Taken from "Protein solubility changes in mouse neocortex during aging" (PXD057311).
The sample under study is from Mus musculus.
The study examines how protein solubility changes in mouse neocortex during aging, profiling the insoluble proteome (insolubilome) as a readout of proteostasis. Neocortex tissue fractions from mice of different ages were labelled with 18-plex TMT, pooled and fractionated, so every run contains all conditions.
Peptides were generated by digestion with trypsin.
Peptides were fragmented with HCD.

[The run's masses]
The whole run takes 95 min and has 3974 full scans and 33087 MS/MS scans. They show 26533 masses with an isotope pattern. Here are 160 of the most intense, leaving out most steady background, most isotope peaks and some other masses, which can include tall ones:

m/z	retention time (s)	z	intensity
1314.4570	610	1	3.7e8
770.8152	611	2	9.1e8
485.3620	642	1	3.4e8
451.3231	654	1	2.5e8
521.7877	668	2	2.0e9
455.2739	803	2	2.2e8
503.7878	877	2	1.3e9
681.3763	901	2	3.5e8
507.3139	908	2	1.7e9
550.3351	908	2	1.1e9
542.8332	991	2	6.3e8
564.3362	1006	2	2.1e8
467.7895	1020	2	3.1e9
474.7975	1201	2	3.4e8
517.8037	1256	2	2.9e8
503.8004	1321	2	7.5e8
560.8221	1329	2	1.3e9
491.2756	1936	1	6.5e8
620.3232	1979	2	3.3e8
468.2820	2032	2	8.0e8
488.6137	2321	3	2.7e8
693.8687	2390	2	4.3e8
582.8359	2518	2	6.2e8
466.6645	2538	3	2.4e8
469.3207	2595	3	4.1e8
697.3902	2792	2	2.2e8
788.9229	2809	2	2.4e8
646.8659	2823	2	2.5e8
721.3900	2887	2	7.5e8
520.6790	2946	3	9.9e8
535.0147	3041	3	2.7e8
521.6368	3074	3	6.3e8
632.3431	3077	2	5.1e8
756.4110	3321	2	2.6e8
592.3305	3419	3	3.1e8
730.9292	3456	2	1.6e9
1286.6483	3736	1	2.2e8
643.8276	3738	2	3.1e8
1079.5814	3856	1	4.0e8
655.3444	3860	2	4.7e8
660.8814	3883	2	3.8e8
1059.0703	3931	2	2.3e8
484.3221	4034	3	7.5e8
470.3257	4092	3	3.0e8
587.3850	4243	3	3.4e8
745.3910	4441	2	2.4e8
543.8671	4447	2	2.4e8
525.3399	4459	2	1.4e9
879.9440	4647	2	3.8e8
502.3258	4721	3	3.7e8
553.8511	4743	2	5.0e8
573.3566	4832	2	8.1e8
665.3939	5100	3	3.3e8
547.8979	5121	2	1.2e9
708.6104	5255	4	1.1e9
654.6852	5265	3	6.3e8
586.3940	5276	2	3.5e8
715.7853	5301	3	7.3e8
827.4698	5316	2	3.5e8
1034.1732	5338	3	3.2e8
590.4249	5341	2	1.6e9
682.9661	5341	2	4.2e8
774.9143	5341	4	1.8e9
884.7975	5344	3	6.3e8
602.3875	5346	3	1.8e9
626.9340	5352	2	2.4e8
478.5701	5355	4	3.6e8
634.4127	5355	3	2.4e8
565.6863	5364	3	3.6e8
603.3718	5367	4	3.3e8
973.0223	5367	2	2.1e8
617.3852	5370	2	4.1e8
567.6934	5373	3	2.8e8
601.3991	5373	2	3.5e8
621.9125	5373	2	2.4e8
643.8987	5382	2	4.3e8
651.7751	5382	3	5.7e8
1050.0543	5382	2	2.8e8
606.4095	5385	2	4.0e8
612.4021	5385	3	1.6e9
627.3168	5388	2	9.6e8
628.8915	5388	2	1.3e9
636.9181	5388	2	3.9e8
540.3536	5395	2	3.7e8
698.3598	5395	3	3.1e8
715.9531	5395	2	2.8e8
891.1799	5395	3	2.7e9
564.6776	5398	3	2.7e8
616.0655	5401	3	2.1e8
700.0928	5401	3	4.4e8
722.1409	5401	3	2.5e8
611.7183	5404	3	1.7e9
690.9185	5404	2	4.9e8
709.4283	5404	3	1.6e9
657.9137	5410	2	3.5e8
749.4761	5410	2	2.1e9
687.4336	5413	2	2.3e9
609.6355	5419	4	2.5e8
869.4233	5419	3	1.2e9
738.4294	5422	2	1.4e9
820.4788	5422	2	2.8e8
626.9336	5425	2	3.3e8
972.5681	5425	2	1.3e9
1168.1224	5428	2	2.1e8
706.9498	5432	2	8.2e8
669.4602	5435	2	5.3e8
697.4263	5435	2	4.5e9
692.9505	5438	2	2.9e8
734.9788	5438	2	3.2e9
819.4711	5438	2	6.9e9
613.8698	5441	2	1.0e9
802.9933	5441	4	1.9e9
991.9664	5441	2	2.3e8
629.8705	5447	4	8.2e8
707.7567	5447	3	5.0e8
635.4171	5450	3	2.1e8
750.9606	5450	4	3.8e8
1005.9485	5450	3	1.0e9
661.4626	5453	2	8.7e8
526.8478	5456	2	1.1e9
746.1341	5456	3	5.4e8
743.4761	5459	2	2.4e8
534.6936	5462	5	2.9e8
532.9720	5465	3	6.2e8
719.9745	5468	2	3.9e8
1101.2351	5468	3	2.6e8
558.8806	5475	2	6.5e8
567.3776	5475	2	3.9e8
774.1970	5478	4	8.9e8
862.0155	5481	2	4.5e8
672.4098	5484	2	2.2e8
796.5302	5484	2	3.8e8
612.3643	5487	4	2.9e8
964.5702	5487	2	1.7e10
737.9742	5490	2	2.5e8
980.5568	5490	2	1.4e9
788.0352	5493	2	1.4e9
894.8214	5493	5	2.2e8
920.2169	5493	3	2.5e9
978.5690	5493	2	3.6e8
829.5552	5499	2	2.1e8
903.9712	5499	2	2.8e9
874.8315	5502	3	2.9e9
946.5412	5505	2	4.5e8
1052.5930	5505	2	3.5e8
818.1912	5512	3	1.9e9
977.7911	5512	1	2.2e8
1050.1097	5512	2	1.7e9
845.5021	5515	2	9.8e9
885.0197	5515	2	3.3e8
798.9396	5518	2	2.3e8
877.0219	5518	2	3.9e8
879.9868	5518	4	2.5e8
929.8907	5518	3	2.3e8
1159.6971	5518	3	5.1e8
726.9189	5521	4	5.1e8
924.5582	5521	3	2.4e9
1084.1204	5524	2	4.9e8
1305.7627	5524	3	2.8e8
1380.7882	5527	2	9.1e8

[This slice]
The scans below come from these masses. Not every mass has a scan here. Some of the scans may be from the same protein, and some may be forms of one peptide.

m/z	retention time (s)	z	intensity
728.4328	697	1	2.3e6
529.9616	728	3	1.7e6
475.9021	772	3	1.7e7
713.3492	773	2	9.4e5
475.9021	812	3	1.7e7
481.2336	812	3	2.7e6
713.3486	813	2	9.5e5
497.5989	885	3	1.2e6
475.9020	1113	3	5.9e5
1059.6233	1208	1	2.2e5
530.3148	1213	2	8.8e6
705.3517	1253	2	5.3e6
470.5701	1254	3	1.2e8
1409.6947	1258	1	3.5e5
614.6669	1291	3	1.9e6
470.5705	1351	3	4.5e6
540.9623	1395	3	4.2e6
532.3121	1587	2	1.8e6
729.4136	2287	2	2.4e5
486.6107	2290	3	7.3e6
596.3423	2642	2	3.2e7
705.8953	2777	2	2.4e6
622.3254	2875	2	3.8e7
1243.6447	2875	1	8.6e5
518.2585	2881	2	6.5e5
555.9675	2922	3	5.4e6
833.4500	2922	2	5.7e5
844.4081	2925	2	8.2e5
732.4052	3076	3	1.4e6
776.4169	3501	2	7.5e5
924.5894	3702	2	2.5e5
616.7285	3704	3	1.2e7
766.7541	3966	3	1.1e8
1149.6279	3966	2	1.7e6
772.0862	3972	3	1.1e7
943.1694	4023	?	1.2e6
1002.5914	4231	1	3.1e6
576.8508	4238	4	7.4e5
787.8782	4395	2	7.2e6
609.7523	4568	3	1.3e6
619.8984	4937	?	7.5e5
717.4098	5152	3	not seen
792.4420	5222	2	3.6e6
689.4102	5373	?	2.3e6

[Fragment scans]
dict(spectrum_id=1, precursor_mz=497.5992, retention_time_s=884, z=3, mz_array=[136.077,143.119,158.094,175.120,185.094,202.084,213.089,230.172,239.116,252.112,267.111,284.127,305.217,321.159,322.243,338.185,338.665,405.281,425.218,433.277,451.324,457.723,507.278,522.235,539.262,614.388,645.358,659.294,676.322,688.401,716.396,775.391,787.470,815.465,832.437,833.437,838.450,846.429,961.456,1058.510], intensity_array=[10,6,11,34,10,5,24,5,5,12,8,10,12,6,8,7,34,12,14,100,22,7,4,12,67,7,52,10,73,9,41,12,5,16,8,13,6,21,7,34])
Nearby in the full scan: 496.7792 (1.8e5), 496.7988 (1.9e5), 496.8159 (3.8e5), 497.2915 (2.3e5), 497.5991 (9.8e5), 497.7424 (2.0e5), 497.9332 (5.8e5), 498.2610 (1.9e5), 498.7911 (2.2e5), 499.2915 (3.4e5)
Explained peaks:
175.120  y1
338.185  y2
425.218  y3
539.262  y4
676.322  y5
338.665  y5++
775.391  y6
846.429  y7
961.456  y8
1058.510  y9
433.277  b1
645.358  b3
716.396  b4
815.465  b5
158.094  y1-NH3
321.159  y2-NH3
522.235  y4-NH3
659.294  y5-NH3
405.281  a1
688.401  a4
787.470  a5
185.094  int PD-CO
202.084  int NS
213.089  int PD
252.112  int HN
284.127  int PDA
136.077  Imm-Y
305.217  intact tag
Likeliest peptide: [TMTpro]-QPDAVHNSYR - almost certain, 99%

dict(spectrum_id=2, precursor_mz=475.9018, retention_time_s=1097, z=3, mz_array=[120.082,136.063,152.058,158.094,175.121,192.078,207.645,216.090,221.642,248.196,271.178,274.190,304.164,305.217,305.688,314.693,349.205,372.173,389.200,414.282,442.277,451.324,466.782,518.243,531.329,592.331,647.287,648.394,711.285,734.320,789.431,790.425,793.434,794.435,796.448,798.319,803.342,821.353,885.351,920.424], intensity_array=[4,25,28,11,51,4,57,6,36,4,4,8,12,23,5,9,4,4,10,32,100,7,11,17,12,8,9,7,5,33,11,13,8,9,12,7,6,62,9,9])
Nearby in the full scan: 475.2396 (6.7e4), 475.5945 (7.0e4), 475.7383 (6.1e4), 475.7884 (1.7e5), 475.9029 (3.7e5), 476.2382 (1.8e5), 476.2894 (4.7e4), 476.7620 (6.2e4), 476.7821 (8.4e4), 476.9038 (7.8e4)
Explained peaks:
175.121  y1
711.285  y5
798.319  y6
885.351  y7
442.277  b1
221.642  b1++
271.178  b2++
314.693  b3++
158.094  y1-NH3
389.200  y3-CH4SO
518.243  y4-CH4SO
647.287  y5-CH4SO
734.320  y6-CH4SO
821.353  y7-CH4SO
920.424  y8-CH4SO
305.688  b3-H2O++
349.205  b4-H2O++
414.282  a1
305.217  intact tag
Likeliest peptide: [TMTpro]-HVSSEEM[Oxidation]MR - more likely than not, 65% or [TMTpro]-HVSSEEMM[Oxidation]R - less likely, 35%
The peaks do not settle the modification site.

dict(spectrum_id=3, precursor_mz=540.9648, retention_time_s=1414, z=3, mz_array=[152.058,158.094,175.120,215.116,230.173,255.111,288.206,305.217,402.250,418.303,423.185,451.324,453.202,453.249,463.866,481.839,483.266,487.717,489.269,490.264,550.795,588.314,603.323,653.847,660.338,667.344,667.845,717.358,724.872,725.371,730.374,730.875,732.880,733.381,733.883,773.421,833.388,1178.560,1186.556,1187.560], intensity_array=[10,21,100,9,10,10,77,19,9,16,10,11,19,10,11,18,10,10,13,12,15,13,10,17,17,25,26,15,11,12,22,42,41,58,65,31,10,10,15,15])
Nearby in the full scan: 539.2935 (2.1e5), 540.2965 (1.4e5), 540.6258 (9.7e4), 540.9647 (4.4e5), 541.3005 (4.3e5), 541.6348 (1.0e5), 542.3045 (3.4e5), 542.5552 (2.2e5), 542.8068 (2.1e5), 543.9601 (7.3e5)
Explained peaks:
175.120  y1
288.206  y2
588.314  y5
717.358  y6
418.303  b1
667.344  b9++
158.094  y1-NH3
1186.556  y10-NH3
305.217  intact tag
667.845  b9++ M+1
1187.560  y10-NH3 M+1
Likeliest peptide: [TMTpro]-ISQRDENGELR - almost certain, 99%

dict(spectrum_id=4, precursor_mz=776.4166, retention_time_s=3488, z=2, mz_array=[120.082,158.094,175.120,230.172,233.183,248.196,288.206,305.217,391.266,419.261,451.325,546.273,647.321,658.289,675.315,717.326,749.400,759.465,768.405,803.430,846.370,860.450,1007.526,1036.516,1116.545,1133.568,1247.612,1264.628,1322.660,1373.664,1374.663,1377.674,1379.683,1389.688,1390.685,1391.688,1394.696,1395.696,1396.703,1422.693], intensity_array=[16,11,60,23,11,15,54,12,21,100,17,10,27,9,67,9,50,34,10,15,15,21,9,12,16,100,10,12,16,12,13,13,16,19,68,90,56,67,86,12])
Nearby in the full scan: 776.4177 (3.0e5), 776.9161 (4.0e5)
Explained peaks:
175.120  y1
288.206  y2
749.400  y6
1036.516  y9
1133.568  y10
419.261  b1
803.430  b5
860.450  b6
1007.526  b7
1264.628  b9
158.094  y1-NH3
1116.545  y10-NH3
391.266  a1
120.082  Imm-F
305.217  intact tag
Likeliest peptide: [TMTpro]-NPGTEGFQEIR - almost certain, 99%

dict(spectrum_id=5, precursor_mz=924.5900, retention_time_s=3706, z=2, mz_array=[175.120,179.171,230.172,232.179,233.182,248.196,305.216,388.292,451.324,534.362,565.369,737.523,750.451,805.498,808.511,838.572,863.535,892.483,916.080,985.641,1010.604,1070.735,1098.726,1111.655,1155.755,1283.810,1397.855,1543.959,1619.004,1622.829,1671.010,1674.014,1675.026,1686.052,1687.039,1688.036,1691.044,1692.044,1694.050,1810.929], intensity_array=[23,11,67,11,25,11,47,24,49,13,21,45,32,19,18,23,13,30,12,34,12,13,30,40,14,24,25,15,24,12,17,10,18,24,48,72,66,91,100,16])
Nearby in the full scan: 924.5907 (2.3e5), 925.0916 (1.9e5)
Explained peaks:
451.324  y1
565.369  y2
750.451  y4
863.535  y5
1010.604  y6
1111.655  y7
737.523  b1
838.572  b2
985.641  b3
1098.726  b4
1155.755  b5
1283.810  b6
1397.855  b7
1070.735  a4
916.080  parent-NH3++
305.216  intact tag
Likeliest peptide: [TMTpro]-K[TMTpro]TFLGQNK[TMTpro] - almost certain, 99%

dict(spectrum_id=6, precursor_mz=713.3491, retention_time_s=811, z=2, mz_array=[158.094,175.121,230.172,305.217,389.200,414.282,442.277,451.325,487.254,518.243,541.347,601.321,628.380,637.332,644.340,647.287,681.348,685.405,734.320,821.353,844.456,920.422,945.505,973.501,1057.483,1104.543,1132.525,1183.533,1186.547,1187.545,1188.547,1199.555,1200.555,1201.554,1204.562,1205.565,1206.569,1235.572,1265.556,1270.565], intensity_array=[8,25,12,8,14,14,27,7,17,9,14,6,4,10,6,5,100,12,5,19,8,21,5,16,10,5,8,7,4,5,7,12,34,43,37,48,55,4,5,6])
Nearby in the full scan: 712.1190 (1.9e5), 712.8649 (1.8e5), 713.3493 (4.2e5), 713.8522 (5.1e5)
Explained peaks:
175.121  y1
442.277  b1
541.347  b2
628.380  b3
844.456  b5
973.501  b6
487.254  b6++
1104.543  b7
158.094  y1-NH3
389.200  y3-CH4SO
518.243  y4-CH4SO
647.287  y5-CH4SO
734.320  y6-CH4SO
821.353  y7-CH4SO
920.422  y8-CH4SO
414.282  a1
945.505  a6
681.348  parent-CH4SO++
305.217  intact tag
Likeliest peptide: [TMTpro]-HVSSEEMM[Oxidation]R - highly likely, 90% or [TMTpro]-HVSSEEM[Oxidation]MR - less likely, 10%
The peaks do not settle the modification site.

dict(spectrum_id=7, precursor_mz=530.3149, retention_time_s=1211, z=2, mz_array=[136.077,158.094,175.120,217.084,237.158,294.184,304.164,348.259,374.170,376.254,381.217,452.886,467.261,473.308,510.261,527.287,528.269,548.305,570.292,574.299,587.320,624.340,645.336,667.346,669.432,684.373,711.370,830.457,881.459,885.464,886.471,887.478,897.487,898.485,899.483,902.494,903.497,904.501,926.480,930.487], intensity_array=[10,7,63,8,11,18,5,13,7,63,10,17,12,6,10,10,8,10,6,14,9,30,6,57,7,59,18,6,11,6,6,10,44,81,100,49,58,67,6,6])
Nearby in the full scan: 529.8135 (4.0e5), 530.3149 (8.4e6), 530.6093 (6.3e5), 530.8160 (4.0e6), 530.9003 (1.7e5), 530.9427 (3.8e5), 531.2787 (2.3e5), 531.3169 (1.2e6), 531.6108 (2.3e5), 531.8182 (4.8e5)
Explained peaks:
175.120  y1
304.164  y2
587.320  y5
684.373  y6
376.254  b1
473.308  b2
669.432  b4
158.094  y1-NH3
374.170  y3-NH3
570.292  y5-NH3
667.346  y6-NH3
348.259  a1
294.184  int PPV
381.217  int PPVS
510.261  int PPVSE
Likeliest peptide: [TMTpro]-APPVSER - almost certain, 99%

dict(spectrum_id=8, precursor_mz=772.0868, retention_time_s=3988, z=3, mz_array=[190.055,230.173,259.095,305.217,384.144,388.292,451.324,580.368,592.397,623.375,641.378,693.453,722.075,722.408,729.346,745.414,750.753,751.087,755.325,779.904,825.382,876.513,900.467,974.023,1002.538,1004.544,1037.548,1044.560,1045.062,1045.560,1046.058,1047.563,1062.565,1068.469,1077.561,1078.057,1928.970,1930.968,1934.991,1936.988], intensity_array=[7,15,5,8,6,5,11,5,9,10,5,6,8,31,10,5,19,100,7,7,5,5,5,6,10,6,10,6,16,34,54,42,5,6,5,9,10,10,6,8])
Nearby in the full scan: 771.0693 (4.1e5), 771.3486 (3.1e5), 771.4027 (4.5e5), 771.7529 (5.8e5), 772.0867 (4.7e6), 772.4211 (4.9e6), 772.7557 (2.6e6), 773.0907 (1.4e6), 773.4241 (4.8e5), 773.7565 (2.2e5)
Explained peaks:
451.324  y1
580.368  y2
693.453  y3
190.055  b1
305.217  intact tag
Likeliest peptide: [Acetyl]-M[Oxidation]EEVRGENEGK[TMTpro]LEK[TMTpro] - highly likely, 90%

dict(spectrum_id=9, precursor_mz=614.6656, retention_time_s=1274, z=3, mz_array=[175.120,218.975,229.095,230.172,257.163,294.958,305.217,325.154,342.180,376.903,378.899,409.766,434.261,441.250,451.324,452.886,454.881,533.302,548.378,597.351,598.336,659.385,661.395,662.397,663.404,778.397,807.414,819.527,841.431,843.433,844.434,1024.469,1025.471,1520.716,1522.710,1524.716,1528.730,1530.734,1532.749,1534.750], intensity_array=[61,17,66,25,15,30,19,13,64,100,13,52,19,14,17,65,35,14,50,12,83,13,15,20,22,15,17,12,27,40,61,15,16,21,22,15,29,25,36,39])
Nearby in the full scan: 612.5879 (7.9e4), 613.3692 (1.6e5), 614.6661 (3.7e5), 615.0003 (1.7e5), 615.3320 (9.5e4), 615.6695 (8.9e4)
Explained peaks:
451.324  y1
548.378  y2
409.766  y4++
434.261  b1
778.397  b4
1024.469  b6
305.217  intact tag
1025.471  b6 M+1
Likeliest peptide: [TMTpro]-ESQEMDNRPK[TMTpro] - highly likely, 90%

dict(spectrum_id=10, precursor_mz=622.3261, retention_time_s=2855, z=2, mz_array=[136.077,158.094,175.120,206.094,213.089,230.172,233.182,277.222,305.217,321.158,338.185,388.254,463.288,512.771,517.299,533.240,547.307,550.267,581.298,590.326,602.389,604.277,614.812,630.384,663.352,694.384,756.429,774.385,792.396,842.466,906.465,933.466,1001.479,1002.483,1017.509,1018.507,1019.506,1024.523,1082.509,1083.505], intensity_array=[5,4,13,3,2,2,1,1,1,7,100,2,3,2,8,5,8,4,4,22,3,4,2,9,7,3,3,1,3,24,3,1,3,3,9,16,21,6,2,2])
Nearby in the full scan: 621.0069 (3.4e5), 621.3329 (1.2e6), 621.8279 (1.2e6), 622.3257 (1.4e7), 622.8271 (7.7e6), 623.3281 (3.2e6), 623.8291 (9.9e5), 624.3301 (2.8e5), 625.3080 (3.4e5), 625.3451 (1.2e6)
Explained peaks:
175.120  y1
338.185  y2
550.267  y4
663.352  y5
792.396  y6
581.298  b2
694.384  b3
906.465  b5
158.094  y1-NH3
321.158  y2-NH3
533.240  y4-NH3
774.385  y6-H2O
517.299  b2-CH4SO
630.384  b3-CH4SO
842.466  b5-CH4SO
590.326  parent-CH4SO++
213.089  int PD
136.077  Imm-Y
305.217  intact tag
Likeliest peptide: [TMTpro]-M[Oxidation]ELPDYR - almost certain, 99%

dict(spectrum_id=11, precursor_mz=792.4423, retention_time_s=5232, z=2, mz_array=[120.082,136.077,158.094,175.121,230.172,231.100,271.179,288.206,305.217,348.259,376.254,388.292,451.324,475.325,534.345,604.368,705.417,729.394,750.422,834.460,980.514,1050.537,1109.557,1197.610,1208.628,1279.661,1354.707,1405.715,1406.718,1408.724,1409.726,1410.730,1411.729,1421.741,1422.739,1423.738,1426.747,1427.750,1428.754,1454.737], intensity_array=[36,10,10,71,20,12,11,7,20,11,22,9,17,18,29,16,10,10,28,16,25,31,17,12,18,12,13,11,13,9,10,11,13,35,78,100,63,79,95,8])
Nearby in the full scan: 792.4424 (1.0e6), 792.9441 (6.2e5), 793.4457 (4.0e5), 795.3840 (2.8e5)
Explained peaks:
175.121  y1
288.206  y2
534.345  y4
750.422  y6
980.514  y8
1109.557  y9
1208.628  y10
376.254  b1
475.325  b2
604.368  b3
705.417  b4
834.460  b5
1050.537  b7
1197.610  b8
158.094  y1-NH3
271.179  y2-NH3
348.259  a1
120.082  Imm-F
305.217  intact tag
Likeliest peptide: [TMTpro]-AVETESEFVIR - almost certain, 99%

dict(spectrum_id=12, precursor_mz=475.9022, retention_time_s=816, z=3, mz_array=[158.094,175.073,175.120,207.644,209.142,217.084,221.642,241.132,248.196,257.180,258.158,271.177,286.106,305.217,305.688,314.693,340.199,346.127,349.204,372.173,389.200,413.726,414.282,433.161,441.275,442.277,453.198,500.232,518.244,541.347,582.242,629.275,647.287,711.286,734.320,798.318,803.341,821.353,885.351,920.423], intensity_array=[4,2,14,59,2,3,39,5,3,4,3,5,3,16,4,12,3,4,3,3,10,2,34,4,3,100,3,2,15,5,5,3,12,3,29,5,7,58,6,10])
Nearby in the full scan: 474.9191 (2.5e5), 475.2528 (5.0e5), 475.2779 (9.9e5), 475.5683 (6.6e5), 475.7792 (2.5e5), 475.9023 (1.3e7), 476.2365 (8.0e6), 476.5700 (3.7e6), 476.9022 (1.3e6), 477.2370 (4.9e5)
The same neutral mass as scan 6, in a different charge state and at about the same time. A modification may sit on another residue here, which would move the fragments between the two sites. Shared peaks include that scan's b1, b2 and y1.
Explained peaks:
175.120  y1
453.198  y3
582.242  y4
711.286  y5
798.318  y6
885.351  y7
442.277  b1
221.642  b1++
541.347  b2
271.177  b2++
314.693  b3++
158.094  y1-NH3
389.200  y3-CH4SO
518.244  y4-CH4SO
647.287  y5-CH4SO
734.320  y6-CH4SO
821.353  y7-CH4SO
920.423  y8-CH4SO
305.688  b3-H2O++
349.204  b4-H2O++
413.726  b5-H2O++
414.282  a1
175.073  int SS
217.084  int SE
346.127  int SEE
433.161  int SSEE
305.217  intact tag
Likeliest peptide: [TMTpro]-HVSSEEM[Oxidation]MR - about even, 55% or [TMTpro]-HVSSEEMM[Oxidation]R - about even, 45%
The peaks do not settle the modification site.

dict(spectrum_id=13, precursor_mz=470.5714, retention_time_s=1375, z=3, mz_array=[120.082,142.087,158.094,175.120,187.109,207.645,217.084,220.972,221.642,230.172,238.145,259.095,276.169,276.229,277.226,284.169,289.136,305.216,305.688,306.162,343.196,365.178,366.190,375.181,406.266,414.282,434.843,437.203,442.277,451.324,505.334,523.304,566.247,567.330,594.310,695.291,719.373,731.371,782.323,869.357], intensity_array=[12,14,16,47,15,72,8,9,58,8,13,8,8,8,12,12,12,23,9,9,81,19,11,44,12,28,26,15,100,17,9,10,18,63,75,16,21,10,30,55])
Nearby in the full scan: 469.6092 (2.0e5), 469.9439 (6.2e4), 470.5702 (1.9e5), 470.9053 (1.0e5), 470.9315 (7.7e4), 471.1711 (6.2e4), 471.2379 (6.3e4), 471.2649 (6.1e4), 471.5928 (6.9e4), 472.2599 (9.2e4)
Explained peaks:
175.120  y1
306.162  y2
437.203  y3
566.247  y4
695.291  y5
782.323  y6
869.357  y7
442.277  b1
221.642  b1++
158.094  y1-NH3
289.136  y2-NH3
305.688  b3-H2O++
414.282  a1
187.109  int VS
217.084  int SE
259.095  int EE
305.216  intact tag
Likeliest peptide: [TMTpro]-HVSSEEMMR - almost certain, 99%

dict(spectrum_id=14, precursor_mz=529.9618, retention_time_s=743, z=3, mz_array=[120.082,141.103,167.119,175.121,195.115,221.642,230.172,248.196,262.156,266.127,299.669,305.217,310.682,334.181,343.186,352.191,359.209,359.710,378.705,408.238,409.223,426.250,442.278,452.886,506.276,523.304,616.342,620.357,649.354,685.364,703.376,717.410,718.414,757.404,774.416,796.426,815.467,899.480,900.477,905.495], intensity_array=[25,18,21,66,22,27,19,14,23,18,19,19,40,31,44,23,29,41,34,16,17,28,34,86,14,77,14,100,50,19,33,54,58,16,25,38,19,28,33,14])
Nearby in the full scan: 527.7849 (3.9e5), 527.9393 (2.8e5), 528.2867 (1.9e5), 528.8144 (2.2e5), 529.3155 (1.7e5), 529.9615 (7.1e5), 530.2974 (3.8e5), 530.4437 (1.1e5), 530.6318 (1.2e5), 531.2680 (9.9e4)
Explained peaks:
175.121  y1
426.250  y4
523.304  y5
262.156  y5++
620.357  y6
310.682  y6++
717.410  y7
359.209  y7++
442.278  b1
221.642  b1++
616.342  b3
703.376  b4
352.191  b4++
774.416  b5
408.238  y4-H2O
409.223  y4-NH3
506.276  y5-NH3
299.669  b3-H2O++
685.364  b4-H2O
343.186  b4-H2O++
378.705  b5-H2O++
167.119  int PP-CO
195.115  int PP
305.217  intact tag
Likeliest peptide: [TMTpro]-HSSSAPPPPPPGR - almost certain, 99%

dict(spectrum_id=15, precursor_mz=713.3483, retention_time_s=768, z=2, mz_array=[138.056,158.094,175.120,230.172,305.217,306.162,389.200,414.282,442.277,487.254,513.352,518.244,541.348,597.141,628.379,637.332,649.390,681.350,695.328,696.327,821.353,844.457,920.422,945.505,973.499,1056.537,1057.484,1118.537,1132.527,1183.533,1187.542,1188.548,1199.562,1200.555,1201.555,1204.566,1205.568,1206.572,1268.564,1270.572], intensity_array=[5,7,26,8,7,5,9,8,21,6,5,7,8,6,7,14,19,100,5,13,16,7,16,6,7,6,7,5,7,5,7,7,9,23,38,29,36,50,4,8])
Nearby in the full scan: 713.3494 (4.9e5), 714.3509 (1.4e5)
The same precursor as scan 6. A modification may sit on another residue here, which would move the fragments between the two sites. The peaks in common include scan 6's b1, b2, b3, b5, b6, b6++ and y1.
Explained peaks:
175.120  y1
306.162  y2
442.277  b1
541.348  b2
628.379  b3
844.457  b5
973.499  b6
487.254  b6++
158.094  y1-NH3
389.200  y3-CH4SO
518.244  y4-CH4SO
821.353  y7-CH4SO
920.422  y8-CH4SO
1056.537  b7-CH4SO
414.282  a1
513.352  a2
945.505  a6
681.350  parent-CH4SO++
305.217  intact tag
Likeliest peptide: [TMTpro]-HVSSEEM[Oxidation]MR - highly likely, 95% or [TMTpro]-HVSSEEMM[Oxidation]R - less likely, 5%
The peaks do not settle the modification site.

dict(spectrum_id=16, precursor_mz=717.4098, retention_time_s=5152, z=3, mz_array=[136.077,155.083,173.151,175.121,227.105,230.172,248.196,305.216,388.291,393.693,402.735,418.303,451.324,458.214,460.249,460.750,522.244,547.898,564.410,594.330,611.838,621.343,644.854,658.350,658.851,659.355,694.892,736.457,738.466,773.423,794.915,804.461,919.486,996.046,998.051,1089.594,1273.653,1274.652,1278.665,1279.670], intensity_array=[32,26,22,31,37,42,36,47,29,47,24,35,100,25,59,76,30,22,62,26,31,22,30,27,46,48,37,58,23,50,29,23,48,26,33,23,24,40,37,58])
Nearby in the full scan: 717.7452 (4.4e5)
Explained peaks:
451.324  y1
564.410  y2
736.457  y4
804.461  b4
402.735  b4++
919.486  b5
460.249  b5++
1089.594  b7
658.350  b9++
305.216  intact tag
Likeliest peptide: [TMTpro]-REVDDLGPEVGDIK[TMTpro] - almost certain, 99%

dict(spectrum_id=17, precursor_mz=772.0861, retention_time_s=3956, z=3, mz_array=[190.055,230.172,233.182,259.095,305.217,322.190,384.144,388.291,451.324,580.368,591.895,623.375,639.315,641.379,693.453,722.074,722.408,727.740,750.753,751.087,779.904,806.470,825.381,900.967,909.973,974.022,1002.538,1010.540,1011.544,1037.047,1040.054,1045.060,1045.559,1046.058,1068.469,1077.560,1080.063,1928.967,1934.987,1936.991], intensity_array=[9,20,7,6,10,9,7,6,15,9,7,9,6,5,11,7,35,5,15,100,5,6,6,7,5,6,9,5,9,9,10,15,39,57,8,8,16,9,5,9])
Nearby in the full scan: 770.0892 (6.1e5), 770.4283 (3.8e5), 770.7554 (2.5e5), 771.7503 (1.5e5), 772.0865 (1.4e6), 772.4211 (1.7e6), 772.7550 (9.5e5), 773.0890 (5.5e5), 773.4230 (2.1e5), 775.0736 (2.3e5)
Same precursor as scan 8. Shared peaks include scan 8's b1, y1, y2 and y3.
Explained peaks:
451.324  y1
580.368  y2
693.453  y3
591.895  y5++
806.470  y9++
190.055  b1
384.144  b3-CH4SO
639.315  b5-CH4SO
825.381  b7-CH4SO
1068.469  b9-CH4SO
750.753  parent-CH4SO+++
305.217  intact tag
Likeliest peptide: [Acetyl]-M[Oxidation]EEVRGENEGK[TMTpro]LEK[TMTpro] - highly likely, 90%

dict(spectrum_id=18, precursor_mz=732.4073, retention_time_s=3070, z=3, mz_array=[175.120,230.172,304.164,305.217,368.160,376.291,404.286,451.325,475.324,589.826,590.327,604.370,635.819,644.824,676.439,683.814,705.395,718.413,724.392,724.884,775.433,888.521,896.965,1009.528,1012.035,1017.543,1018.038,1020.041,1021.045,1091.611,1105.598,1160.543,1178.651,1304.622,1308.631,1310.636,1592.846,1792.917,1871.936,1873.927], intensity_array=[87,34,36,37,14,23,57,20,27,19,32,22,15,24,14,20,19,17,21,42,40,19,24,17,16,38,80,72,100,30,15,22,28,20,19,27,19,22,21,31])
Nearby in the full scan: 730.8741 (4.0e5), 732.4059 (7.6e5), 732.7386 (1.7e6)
Explained peaks:
175.120  y1
304.164  y2
1091.611  y6
1178.651  y7
589.826  y7++
404.286  b1
475.324  b2
604.370  b3
718.413  b4
775.433  b5
888.521  b6
376.291  a1
305.217  intact tag
Likeliest peptide: [TMTpro]-VAENGLESPEK[TMTpro]EER - almost certain, 99%

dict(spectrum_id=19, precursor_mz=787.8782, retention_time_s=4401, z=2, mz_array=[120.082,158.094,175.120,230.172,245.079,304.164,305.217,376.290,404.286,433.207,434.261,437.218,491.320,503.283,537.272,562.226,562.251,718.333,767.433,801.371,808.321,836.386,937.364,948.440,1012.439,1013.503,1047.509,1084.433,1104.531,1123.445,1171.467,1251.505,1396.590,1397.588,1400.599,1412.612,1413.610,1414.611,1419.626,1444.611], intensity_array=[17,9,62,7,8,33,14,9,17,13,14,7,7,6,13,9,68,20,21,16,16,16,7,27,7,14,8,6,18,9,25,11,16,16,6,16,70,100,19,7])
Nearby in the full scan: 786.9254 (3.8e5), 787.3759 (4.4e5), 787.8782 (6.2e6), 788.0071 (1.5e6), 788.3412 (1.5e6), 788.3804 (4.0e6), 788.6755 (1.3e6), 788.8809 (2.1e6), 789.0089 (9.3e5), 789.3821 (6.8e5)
Explained peaks:
175.120  y1
304.164  y2
433.207  y3
562.251  y4
808.321  y6
937.364  y7
1084.433  y8
1171.467  y9
404.286  b1
491.320  b2
767.433  b4
1013.503  b6
158.094  y1-NH3
376.290  a1
245.079  int DE
120.082  Imm-F
305.217  intact tag
Likeliest peptide: [TMTpro]-VSFEMDEEER - almost certain, 99%

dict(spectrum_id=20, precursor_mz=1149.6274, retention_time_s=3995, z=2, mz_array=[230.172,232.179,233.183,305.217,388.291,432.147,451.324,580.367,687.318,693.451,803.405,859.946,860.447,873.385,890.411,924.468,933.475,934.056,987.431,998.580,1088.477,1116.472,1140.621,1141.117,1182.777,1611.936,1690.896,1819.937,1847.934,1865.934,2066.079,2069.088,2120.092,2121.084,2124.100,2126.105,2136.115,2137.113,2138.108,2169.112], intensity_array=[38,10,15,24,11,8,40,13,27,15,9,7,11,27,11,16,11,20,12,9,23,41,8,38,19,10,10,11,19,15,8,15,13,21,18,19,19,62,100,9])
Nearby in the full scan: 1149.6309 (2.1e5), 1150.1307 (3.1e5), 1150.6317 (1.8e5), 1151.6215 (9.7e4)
Against scan 17, this peptide measures about 16.00 Da lighter. Shared peaks include scan 17's y1, y2 and y3.
Explained peaks:
451.324  y1
580.367  y2
693.451  y3
1182.777  y5
1611.936  y9
934.056  y11++
998.580  y12++
432.147  b3
687.318  b5
873.385  b7
987.431  b8
1116.472  b9
803.405  b11++
859.946  b12++
1847.934  b13
924.468  b13++
1088.477  a9
1819.937  a13
1140.621  parent-H2O++
1141.117  parent-NH3++
305.217  intact tag
860.447  b12++ M+1
Likeliest peptide: [Acetyl]-MEEVRGENEGK[TMTpro]LEK[TMTpro] - almost certain, 99%

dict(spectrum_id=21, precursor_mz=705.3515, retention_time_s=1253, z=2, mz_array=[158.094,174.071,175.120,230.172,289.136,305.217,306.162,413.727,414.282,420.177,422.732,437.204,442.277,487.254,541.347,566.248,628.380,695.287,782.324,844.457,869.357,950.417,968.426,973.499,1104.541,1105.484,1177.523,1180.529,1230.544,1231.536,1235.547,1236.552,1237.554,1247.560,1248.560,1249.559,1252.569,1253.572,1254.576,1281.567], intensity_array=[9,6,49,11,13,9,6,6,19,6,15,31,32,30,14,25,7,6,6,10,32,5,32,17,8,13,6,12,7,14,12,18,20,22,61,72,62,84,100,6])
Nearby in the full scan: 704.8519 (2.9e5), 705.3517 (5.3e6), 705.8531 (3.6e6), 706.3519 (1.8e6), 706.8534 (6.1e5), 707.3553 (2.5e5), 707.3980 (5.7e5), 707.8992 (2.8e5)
The same neutral mass as scan 13, at another charge, but 2 min earlier. Shared peaks include that scan's b1, y1, y2, y3, y4, y5, y6 and y7.
Explained peaks:
175.120  y1
306.162  y2
437.204  y3
566.248  y4
695.287  y5
782.324  y6
869.357  y7
968.426  y8
442.277  b1
541.347  b2
628.380  b3
844.457  b5
422.732  b5++
973.499  b6
487.254  b6++
1104.541  b7
158.094  y1-NH3
289.136  y2-NH3
420.177  y3-NH3
950.417  y8-H2O
413.727  b5-H2O++
414.282  a1
305.217  intact tag
Likeliest peptide: [TMTpro]-HVSSEEMMR - almost certain, 99%

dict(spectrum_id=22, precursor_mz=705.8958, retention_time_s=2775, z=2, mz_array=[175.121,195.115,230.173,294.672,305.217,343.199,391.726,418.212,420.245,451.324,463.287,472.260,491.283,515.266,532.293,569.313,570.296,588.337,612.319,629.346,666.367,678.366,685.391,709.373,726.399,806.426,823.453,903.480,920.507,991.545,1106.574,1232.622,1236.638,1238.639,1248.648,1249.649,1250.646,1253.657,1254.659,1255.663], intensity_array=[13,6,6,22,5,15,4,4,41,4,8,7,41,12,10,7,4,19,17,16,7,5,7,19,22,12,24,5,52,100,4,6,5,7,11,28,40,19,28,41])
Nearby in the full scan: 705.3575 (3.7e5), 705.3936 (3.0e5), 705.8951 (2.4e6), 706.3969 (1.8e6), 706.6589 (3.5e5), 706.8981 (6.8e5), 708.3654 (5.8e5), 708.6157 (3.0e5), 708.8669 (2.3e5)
Explained peaks:
175.121  y1
532.293  y4
629.346  y5
726.399  y6
823.453  y7
920.507  y8
991.545  y9
420.245  b1
491.283  b2
588.337  b3
685.391  b4
418.212  y3-NH3
515.266  y4-NH3
612.319  y5-NH3
709.373  y6-NH3
806.426  y7-NH3
903.480  y8-NH3
463.287  a2
195.115  int PP
305.217  intact tag
Likeliest peptide: [TMTpro]-DAPPPPPPYR - almost certain, 99%

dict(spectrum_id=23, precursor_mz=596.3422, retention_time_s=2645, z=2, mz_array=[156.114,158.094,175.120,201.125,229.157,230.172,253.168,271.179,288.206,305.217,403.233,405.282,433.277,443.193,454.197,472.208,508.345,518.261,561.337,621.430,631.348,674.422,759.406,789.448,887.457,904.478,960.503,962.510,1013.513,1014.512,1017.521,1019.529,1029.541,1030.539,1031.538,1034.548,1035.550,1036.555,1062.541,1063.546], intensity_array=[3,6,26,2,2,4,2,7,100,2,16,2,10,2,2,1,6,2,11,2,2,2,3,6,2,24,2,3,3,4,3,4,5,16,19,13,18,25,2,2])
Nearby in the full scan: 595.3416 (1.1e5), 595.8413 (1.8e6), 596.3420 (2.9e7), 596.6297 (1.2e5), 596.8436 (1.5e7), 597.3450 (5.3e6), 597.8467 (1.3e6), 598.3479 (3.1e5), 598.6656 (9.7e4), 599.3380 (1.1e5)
Explained peaks:
175.120  y1
288.206  y2
403.233  y3
518.261  y4
631.348  y5
759.406  y6
433.277  b1
561.337  b2
674.422  b3
789.448  b4
904.478  b5
158.094  y1-NH3
271.179  y2-NH3
887.457  b5-NH3
405.282  a1
472.208  int QLDD
305.217  intact tag
Likeliest peptide: [TMTpro]-QQLDDLR - more likely than not, 65% or [TMTpro]-QQLDDIR - less likely, 35%
The I/L forms fit the peaks equally well.

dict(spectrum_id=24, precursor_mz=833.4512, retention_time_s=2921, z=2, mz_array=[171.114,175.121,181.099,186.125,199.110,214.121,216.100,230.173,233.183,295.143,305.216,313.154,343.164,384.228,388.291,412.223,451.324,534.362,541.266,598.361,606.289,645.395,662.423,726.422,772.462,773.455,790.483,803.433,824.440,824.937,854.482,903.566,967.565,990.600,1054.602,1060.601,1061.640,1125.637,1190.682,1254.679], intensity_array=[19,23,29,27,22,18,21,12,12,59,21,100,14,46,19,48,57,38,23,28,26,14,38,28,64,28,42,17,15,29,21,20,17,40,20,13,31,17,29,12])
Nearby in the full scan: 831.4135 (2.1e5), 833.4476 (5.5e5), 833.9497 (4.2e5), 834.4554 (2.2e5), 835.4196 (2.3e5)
Explained peaks:
175.121  y1
606.289  y6
1060.601  b6
824.440  parent-H2O++
824.937  parent-NH3++
305.216  intact tag
Likeliest peptide: [TMTpro]-LEELRDGAESSR - about even, 60% or anything else - about even, 40%

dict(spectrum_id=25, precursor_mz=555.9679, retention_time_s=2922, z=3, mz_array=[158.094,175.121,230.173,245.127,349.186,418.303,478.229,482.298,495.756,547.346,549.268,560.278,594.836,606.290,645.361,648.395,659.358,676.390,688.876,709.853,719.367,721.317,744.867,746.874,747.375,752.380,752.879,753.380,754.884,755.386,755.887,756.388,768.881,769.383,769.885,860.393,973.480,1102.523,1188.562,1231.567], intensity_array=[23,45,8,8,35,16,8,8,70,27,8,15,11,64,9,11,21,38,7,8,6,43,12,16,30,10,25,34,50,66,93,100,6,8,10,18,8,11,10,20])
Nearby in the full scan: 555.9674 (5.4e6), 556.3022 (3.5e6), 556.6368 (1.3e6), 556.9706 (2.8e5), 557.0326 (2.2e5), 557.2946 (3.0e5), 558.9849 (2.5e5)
Explained peaks:
175.121  y1
349.186  y3
478.229  y4
549.268  y5
606.290  y6
721.317  y7
495.756  y9++
560.278  y10++
418.303  b1
547.346  b2
676.390  b3
594.836  b8++
659.358  b9++
158.094  y1-NH3
245.127  y2-NH3
860.393  y8-NH3
973.480  y9-NH3
1102.523  y10-NH3
1231.567  y11-NH3
648.395  a3
Likeliest peptide: [TMTpro]-LEELRDGAESSR - almost certain, 99%

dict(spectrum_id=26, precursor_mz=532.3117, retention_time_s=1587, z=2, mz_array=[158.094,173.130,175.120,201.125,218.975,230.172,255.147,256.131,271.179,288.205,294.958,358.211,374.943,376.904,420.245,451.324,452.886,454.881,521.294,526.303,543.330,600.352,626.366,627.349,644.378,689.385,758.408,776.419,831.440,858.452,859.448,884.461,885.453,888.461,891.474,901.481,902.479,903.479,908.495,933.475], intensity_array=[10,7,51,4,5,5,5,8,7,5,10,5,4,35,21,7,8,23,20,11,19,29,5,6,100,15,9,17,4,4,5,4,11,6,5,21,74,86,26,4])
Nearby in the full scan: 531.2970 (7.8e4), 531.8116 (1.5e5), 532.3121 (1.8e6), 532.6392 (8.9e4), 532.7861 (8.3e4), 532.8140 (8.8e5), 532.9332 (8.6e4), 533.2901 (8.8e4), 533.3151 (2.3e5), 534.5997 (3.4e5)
Explained peaks:
175.120  y1
288.205  y2
543.330  y5
644.378  y6
420.245  b1
521.294  b2
689.385  b4
776.419  b5
158.094  y1-NH3
271.179  y2-NH3
358.211  y3-NH3
526.303  y5-NH3
626.366  y6-H2O
627.349  y6-NH3
758.408  b5-H2O
173.130  int SL-CO
201.125  int SL
256.131  int PAS
Likeliest peptide: [TMTpro]-DTPASLR - almost certain, 99%

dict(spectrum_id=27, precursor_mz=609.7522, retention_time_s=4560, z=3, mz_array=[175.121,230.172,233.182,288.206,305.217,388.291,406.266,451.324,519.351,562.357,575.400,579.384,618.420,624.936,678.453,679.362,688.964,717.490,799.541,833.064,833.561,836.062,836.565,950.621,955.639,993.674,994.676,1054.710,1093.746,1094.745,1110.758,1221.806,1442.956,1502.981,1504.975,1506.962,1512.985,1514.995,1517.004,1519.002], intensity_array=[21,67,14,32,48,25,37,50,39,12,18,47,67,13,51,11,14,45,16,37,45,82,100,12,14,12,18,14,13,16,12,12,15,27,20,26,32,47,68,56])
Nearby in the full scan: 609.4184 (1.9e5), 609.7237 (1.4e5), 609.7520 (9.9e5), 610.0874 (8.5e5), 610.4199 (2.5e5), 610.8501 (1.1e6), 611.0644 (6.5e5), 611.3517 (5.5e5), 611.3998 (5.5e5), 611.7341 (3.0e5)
Explained peaks:
451.324  y1
579.384  y2
678.453  y3
1110.758  y4
406.266  b1
519.351  b2
618.420  b3
717.490  b4
575.400  b5++
624.936  b6++
688.964  b7++
562.357  y2-NH3
305.217  intact tag
Likeliest peptide: [TMTpro]-TLVVK[TMTpro]VQK[TMTpro] - almost certain, 99%

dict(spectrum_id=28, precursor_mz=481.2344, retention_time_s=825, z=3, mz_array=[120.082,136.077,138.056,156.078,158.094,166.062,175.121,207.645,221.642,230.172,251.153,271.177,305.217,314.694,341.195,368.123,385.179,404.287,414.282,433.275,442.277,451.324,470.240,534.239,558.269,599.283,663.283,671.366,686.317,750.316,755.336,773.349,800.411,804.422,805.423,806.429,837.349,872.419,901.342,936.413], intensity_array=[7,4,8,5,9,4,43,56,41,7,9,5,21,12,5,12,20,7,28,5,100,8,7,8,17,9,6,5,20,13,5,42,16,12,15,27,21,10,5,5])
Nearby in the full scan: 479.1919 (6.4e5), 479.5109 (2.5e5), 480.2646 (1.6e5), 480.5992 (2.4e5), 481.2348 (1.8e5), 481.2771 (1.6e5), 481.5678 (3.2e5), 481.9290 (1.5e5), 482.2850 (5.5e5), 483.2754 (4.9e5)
Against scan 13, this peptide measures about 31.99 Da heavier. The peaks in common include that scan's b1, b1++ and y1. Moved by the same mass: that scan's y7 to 901.342.
Explained peaks:
175.121  y1
901.342  y7
442.277  b1
221.642  b1++
271.177  b2++
314.694  b3++
158.094  y1-NH3
534.239  y4-CH4SO
663.283  y5-CH4SO
750.316  y6-CH4SO
837.349  y7-CH4SO
936.413  y8-CH4SO
414.282  a1
305.217  intact tag
Likeliest peptide: [TMTpro]-HVSSEEM[Oxidation]M[Oxidation]R - almost certain, 99%

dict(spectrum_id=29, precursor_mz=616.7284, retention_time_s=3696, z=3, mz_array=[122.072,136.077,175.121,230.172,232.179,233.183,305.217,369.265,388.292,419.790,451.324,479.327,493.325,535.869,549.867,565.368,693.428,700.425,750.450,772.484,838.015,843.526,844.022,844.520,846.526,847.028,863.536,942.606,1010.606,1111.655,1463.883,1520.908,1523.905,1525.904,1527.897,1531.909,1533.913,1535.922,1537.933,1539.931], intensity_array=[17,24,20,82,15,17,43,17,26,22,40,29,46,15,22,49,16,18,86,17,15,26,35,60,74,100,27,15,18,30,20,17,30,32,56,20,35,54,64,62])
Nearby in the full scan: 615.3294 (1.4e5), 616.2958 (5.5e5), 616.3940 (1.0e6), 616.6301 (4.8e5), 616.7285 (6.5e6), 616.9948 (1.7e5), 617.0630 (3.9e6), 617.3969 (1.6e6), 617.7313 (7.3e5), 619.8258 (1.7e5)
Same neutral mass as scan 5, in a different charge state and at about the same time. Recurring here: that scan's y1, y2, y4, y5, y6 and y7.
Explained peaks:
451.324  y1
565.368  y2
693.428  y3
750.450  y4
863.536  y5
1010.606  y6
1111.655  y7
369.265  b1++
419.790  b2++
493.325  b3++
549.867  b4++
305.217  intact tag
Likeliest peptide: [TMTpro]-K[TMTpro]TFLGQNK[TMTpro] - almost certain, 99%

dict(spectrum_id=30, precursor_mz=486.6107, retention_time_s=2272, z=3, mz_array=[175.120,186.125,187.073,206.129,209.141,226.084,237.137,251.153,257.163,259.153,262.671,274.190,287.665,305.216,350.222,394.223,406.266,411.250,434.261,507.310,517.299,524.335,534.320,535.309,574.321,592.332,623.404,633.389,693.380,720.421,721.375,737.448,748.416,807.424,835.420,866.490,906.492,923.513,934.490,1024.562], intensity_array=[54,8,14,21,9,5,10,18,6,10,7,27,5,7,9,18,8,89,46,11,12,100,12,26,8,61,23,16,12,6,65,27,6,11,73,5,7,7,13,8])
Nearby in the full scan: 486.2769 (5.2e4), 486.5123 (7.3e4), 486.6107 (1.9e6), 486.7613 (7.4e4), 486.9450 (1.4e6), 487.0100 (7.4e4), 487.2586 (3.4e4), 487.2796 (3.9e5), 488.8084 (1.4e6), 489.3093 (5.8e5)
Explained peaks:
175.120  y1
274.190  y2
411.250  y3
206.129  y3++
524.335  y4
262.671  y4++
623.404  y5
737.448  y6
866.490  y7
923.513  y8
1024.562  y9
434.261  b1
535.309  b2
592.332  b3
721.375  b4
835.420  b5
934.490  b6
257.163  y2-NH3
394.223  y3-NH3
720.421  y6-NH3
906.492  y8-NH3
517.299  b2-H2O
574.321  b3-H2O
406.266  a1
507.310  a2
693.380  a4
807.424  a5
187.073  int GE
209.141  int HV-CO
237.137  int HV
251.153  int LH
350.222  int VLH
305.216  intact tag
Likeliest peptide: [TMTpro]-ETGENVLHVR - almost certain, 99%

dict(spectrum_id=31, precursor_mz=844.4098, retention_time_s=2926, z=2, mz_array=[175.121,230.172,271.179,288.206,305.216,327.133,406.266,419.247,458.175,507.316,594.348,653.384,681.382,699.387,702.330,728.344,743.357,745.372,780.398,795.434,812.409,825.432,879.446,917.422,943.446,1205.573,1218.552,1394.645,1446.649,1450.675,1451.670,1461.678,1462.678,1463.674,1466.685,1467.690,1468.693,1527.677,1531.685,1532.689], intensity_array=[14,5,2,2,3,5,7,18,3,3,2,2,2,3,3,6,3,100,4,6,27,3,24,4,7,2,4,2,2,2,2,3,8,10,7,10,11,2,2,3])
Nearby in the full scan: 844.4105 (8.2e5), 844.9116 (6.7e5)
Explained peaks:
175.121  y1
288.206  y2
419.247  y3
745.372  y6
406.266  b1
507.316  b2
594.348  b3
681.382  b4
943.446  b6
271.179  y2-NH3
728.344  y6-NH3
1218.552  y11-CH4SO
879.446  b6-CH4SO
1205.573  b9-CH4SO
653.384  a4
812.409  parent-CH4SO++
327.133  int DPN
458.175  int PNDM
305.216  intact tag
Likeliest peptide: [TMTpro]-TTSSM[Oxidation]DPNDMLR - almost certain, 99%

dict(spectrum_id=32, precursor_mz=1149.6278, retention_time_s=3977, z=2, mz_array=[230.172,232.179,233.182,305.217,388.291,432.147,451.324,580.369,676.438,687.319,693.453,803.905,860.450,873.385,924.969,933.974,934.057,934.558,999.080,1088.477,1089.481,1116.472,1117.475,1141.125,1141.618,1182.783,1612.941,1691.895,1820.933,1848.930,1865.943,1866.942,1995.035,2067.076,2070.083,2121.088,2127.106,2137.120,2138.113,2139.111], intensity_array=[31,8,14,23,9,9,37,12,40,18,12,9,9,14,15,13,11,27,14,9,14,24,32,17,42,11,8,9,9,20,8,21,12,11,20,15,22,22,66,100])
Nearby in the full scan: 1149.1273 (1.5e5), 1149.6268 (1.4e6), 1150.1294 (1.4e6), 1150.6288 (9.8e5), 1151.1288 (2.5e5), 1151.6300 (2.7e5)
Same precursor as scan 20 and at about the same time. The peaks in common include that scan's b5, b7, b9, y1, y2, y3, y5 and y11++.
Explained peaks:
451.324  y1
580.369  y2
693.453  y3
1182.783  y5
934.057  y11++
432.147  b3
687.319  b5
873.385  b7
1116.472  b9
1088.477  a9
305.217  intact tag
1117.475  b9 M+1
Likeliest peptide: [Acetyl]-MEEVRGENEGK[TMTpro]LEK[TMTpro] - almost certain, 99%

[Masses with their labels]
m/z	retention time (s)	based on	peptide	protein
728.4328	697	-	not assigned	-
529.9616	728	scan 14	[TMTpro]-HSSSAPPPPPPGR	Wipf2
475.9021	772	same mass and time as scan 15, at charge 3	[TMTpro]-HVSSEEM[Oxidation]MR (site uncertain)	Tceal3 (or a close relative)
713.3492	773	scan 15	[TMTpro]-HVSSEEM[Oxidation]MR (site uncertain)	Tceal3 (or a close relative)
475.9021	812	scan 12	[TMTpro]-HVSSEEM[Oxidation]MR (site uncertain)	Tceal3 (or a close relative)
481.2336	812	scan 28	[TMTpro]-HVSSEEM[Oxidation]M[Oxidation]R	Tceal3 (or a close relative)
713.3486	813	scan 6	[TMTpro]-HVSSEEMM[Oxidation]R (site uncertain)	Tceal3 (or a close relative)
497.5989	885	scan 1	[TMTpro]-QPDAVHNSYR	Osbpl1a
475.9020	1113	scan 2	[TMTpro]-HVSSEEM[Oxidation]MR (site uncertain)	Tceal3 (or a close relative)
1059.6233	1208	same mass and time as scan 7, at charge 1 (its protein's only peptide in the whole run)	[TMTpro]-APPVSER	Stxbp3 (rests on one peptide)
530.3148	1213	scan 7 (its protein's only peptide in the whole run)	[TMTpro]-APPVSER	Stxbp3 (rests on one peptide)
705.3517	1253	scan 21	[TMTpro]-HVSSEEMMR	Tceal3 (or a close relative)
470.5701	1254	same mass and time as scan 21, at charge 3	[TMTpro]-HVSSEEMMR	Tceal3 (or a close relative)
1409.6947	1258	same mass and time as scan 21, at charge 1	[TMTpro]-HVSSEEMMR	Tceal3 (or a close relative)
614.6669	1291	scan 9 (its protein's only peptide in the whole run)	[TMTpro]-ESQEMDNRPK[TMTpro]	Necap1 (rests on one peptide)
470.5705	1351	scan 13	[TMTpro]-HVSSEEMMR	Tceal3 (or a close relative)
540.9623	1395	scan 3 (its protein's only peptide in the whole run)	[TMTpro]-ISQRDENGELR	Ppm1g (rests on one peptide)
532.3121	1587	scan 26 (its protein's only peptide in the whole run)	[TMTpro]-DTPASLR	Nol6 (rests on one peptide)
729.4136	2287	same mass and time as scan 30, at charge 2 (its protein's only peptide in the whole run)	[TMTpro]-ETGENVLHVR	Gne (rests on one peptide)
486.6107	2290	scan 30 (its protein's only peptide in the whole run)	[TMTpro]-ETGENVLHVR	Gne (rests on one peptide)
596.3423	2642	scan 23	[TMTpro]-QQLDDLR (I or L uncertain)	Rufy3 (or a close relative)
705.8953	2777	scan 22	[TMTpro]-DAPPPPPPYR	Wipf2
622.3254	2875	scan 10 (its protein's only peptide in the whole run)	[TMTpro]-M[Oxidation]ELPDYR	Ndufb3 (rests on one peptide)
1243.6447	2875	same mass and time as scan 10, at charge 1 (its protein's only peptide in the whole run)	[TMTpro]-M[Oxidation]ELPDYR	Ndufb3 (rests on one peptide)
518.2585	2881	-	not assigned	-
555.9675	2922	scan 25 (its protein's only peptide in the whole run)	[TMTpro]-LEELRDGAESSR	Arfgef3 (rests on one peptide)
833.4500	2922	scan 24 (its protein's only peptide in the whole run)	[TMTpro]-LEELRDGAESSR (uncertain)	Arfgef3, if the peptide is right (rests on one peptide)
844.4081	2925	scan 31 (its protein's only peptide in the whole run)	[TMTpro]-TTSSM[Oxidation]DPNDMLR	Mark1 (rests on one peptide)
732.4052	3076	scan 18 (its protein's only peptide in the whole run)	[TMTpro]-VAENGLESPEK[TMTpro]EER	Lmtk3 (rests on one peptide)
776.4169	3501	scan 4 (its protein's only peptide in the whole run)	[TMTpro]-NPGTEGFQEIR	Unc79 (rests on one peptide)
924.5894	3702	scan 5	[TMTpro]-K[TMTpro]TFLGQNK[TMTpro]	Rufy3
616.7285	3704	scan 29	[TMTpro]-K[TMTpro]TFLGQNK[TMTpro]	Rufy3
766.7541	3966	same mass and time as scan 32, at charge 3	[Acetyl]-MEEVRGENEGK[TMTpro]LEK[TMTpro]	Tceal3
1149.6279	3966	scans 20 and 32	[Acetyl]-MEEVRGENEGK[TMTpro]LEK[TMTpro]	Tceal3
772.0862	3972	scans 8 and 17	[Acetyl]-M[Oxidation]EEVRGENEGK[TMTpro]LEK[TMTpro]	Tceal3
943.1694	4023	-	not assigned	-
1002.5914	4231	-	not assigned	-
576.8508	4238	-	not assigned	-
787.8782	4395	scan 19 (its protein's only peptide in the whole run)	[TMTpro]-VSFEMDEEER	Chchd6 (rests on one peptide)
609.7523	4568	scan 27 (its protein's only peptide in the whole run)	[TMTpro]-TLVVK[TMTpro]VQK[TMTpro]	Slc6a1 (rests on one peptide)
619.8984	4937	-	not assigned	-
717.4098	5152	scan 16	[TMTpro]-REVDDLGPEVGDIK[TMTpro]	Dhx15
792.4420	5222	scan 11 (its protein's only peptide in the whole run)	[TMTpro]-AVETESEFVIR	Cdh19 (rests on one peptide)
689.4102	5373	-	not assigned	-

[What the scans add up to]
- Scans 2, 6, 8, 12, 13, 15, 17, 20, 21, 28 and 32: 2 peptides of Transcription elongation factor A protein-like 3 (Tceal3, Q8R0A5). These scans cover residues 1-14 and 132-140 of its 200 residues. 1 of the peptides could also come from a close relative.
- Scans 5, 23 and 29: 2 peptides of Protein RUFY3 (Rufy3, Q9D394). These scans cover residues 120-127 and 396-402 of its 469 residues. 1 of the peptides could also come from a close relative.
- Scans 14 and 22: 2 peptides of WAS/WASL-interacting protein family member 2 (Wipf2, Q6PEV3). These scans cover residues 172-184 and 338-347 of its 440 residues.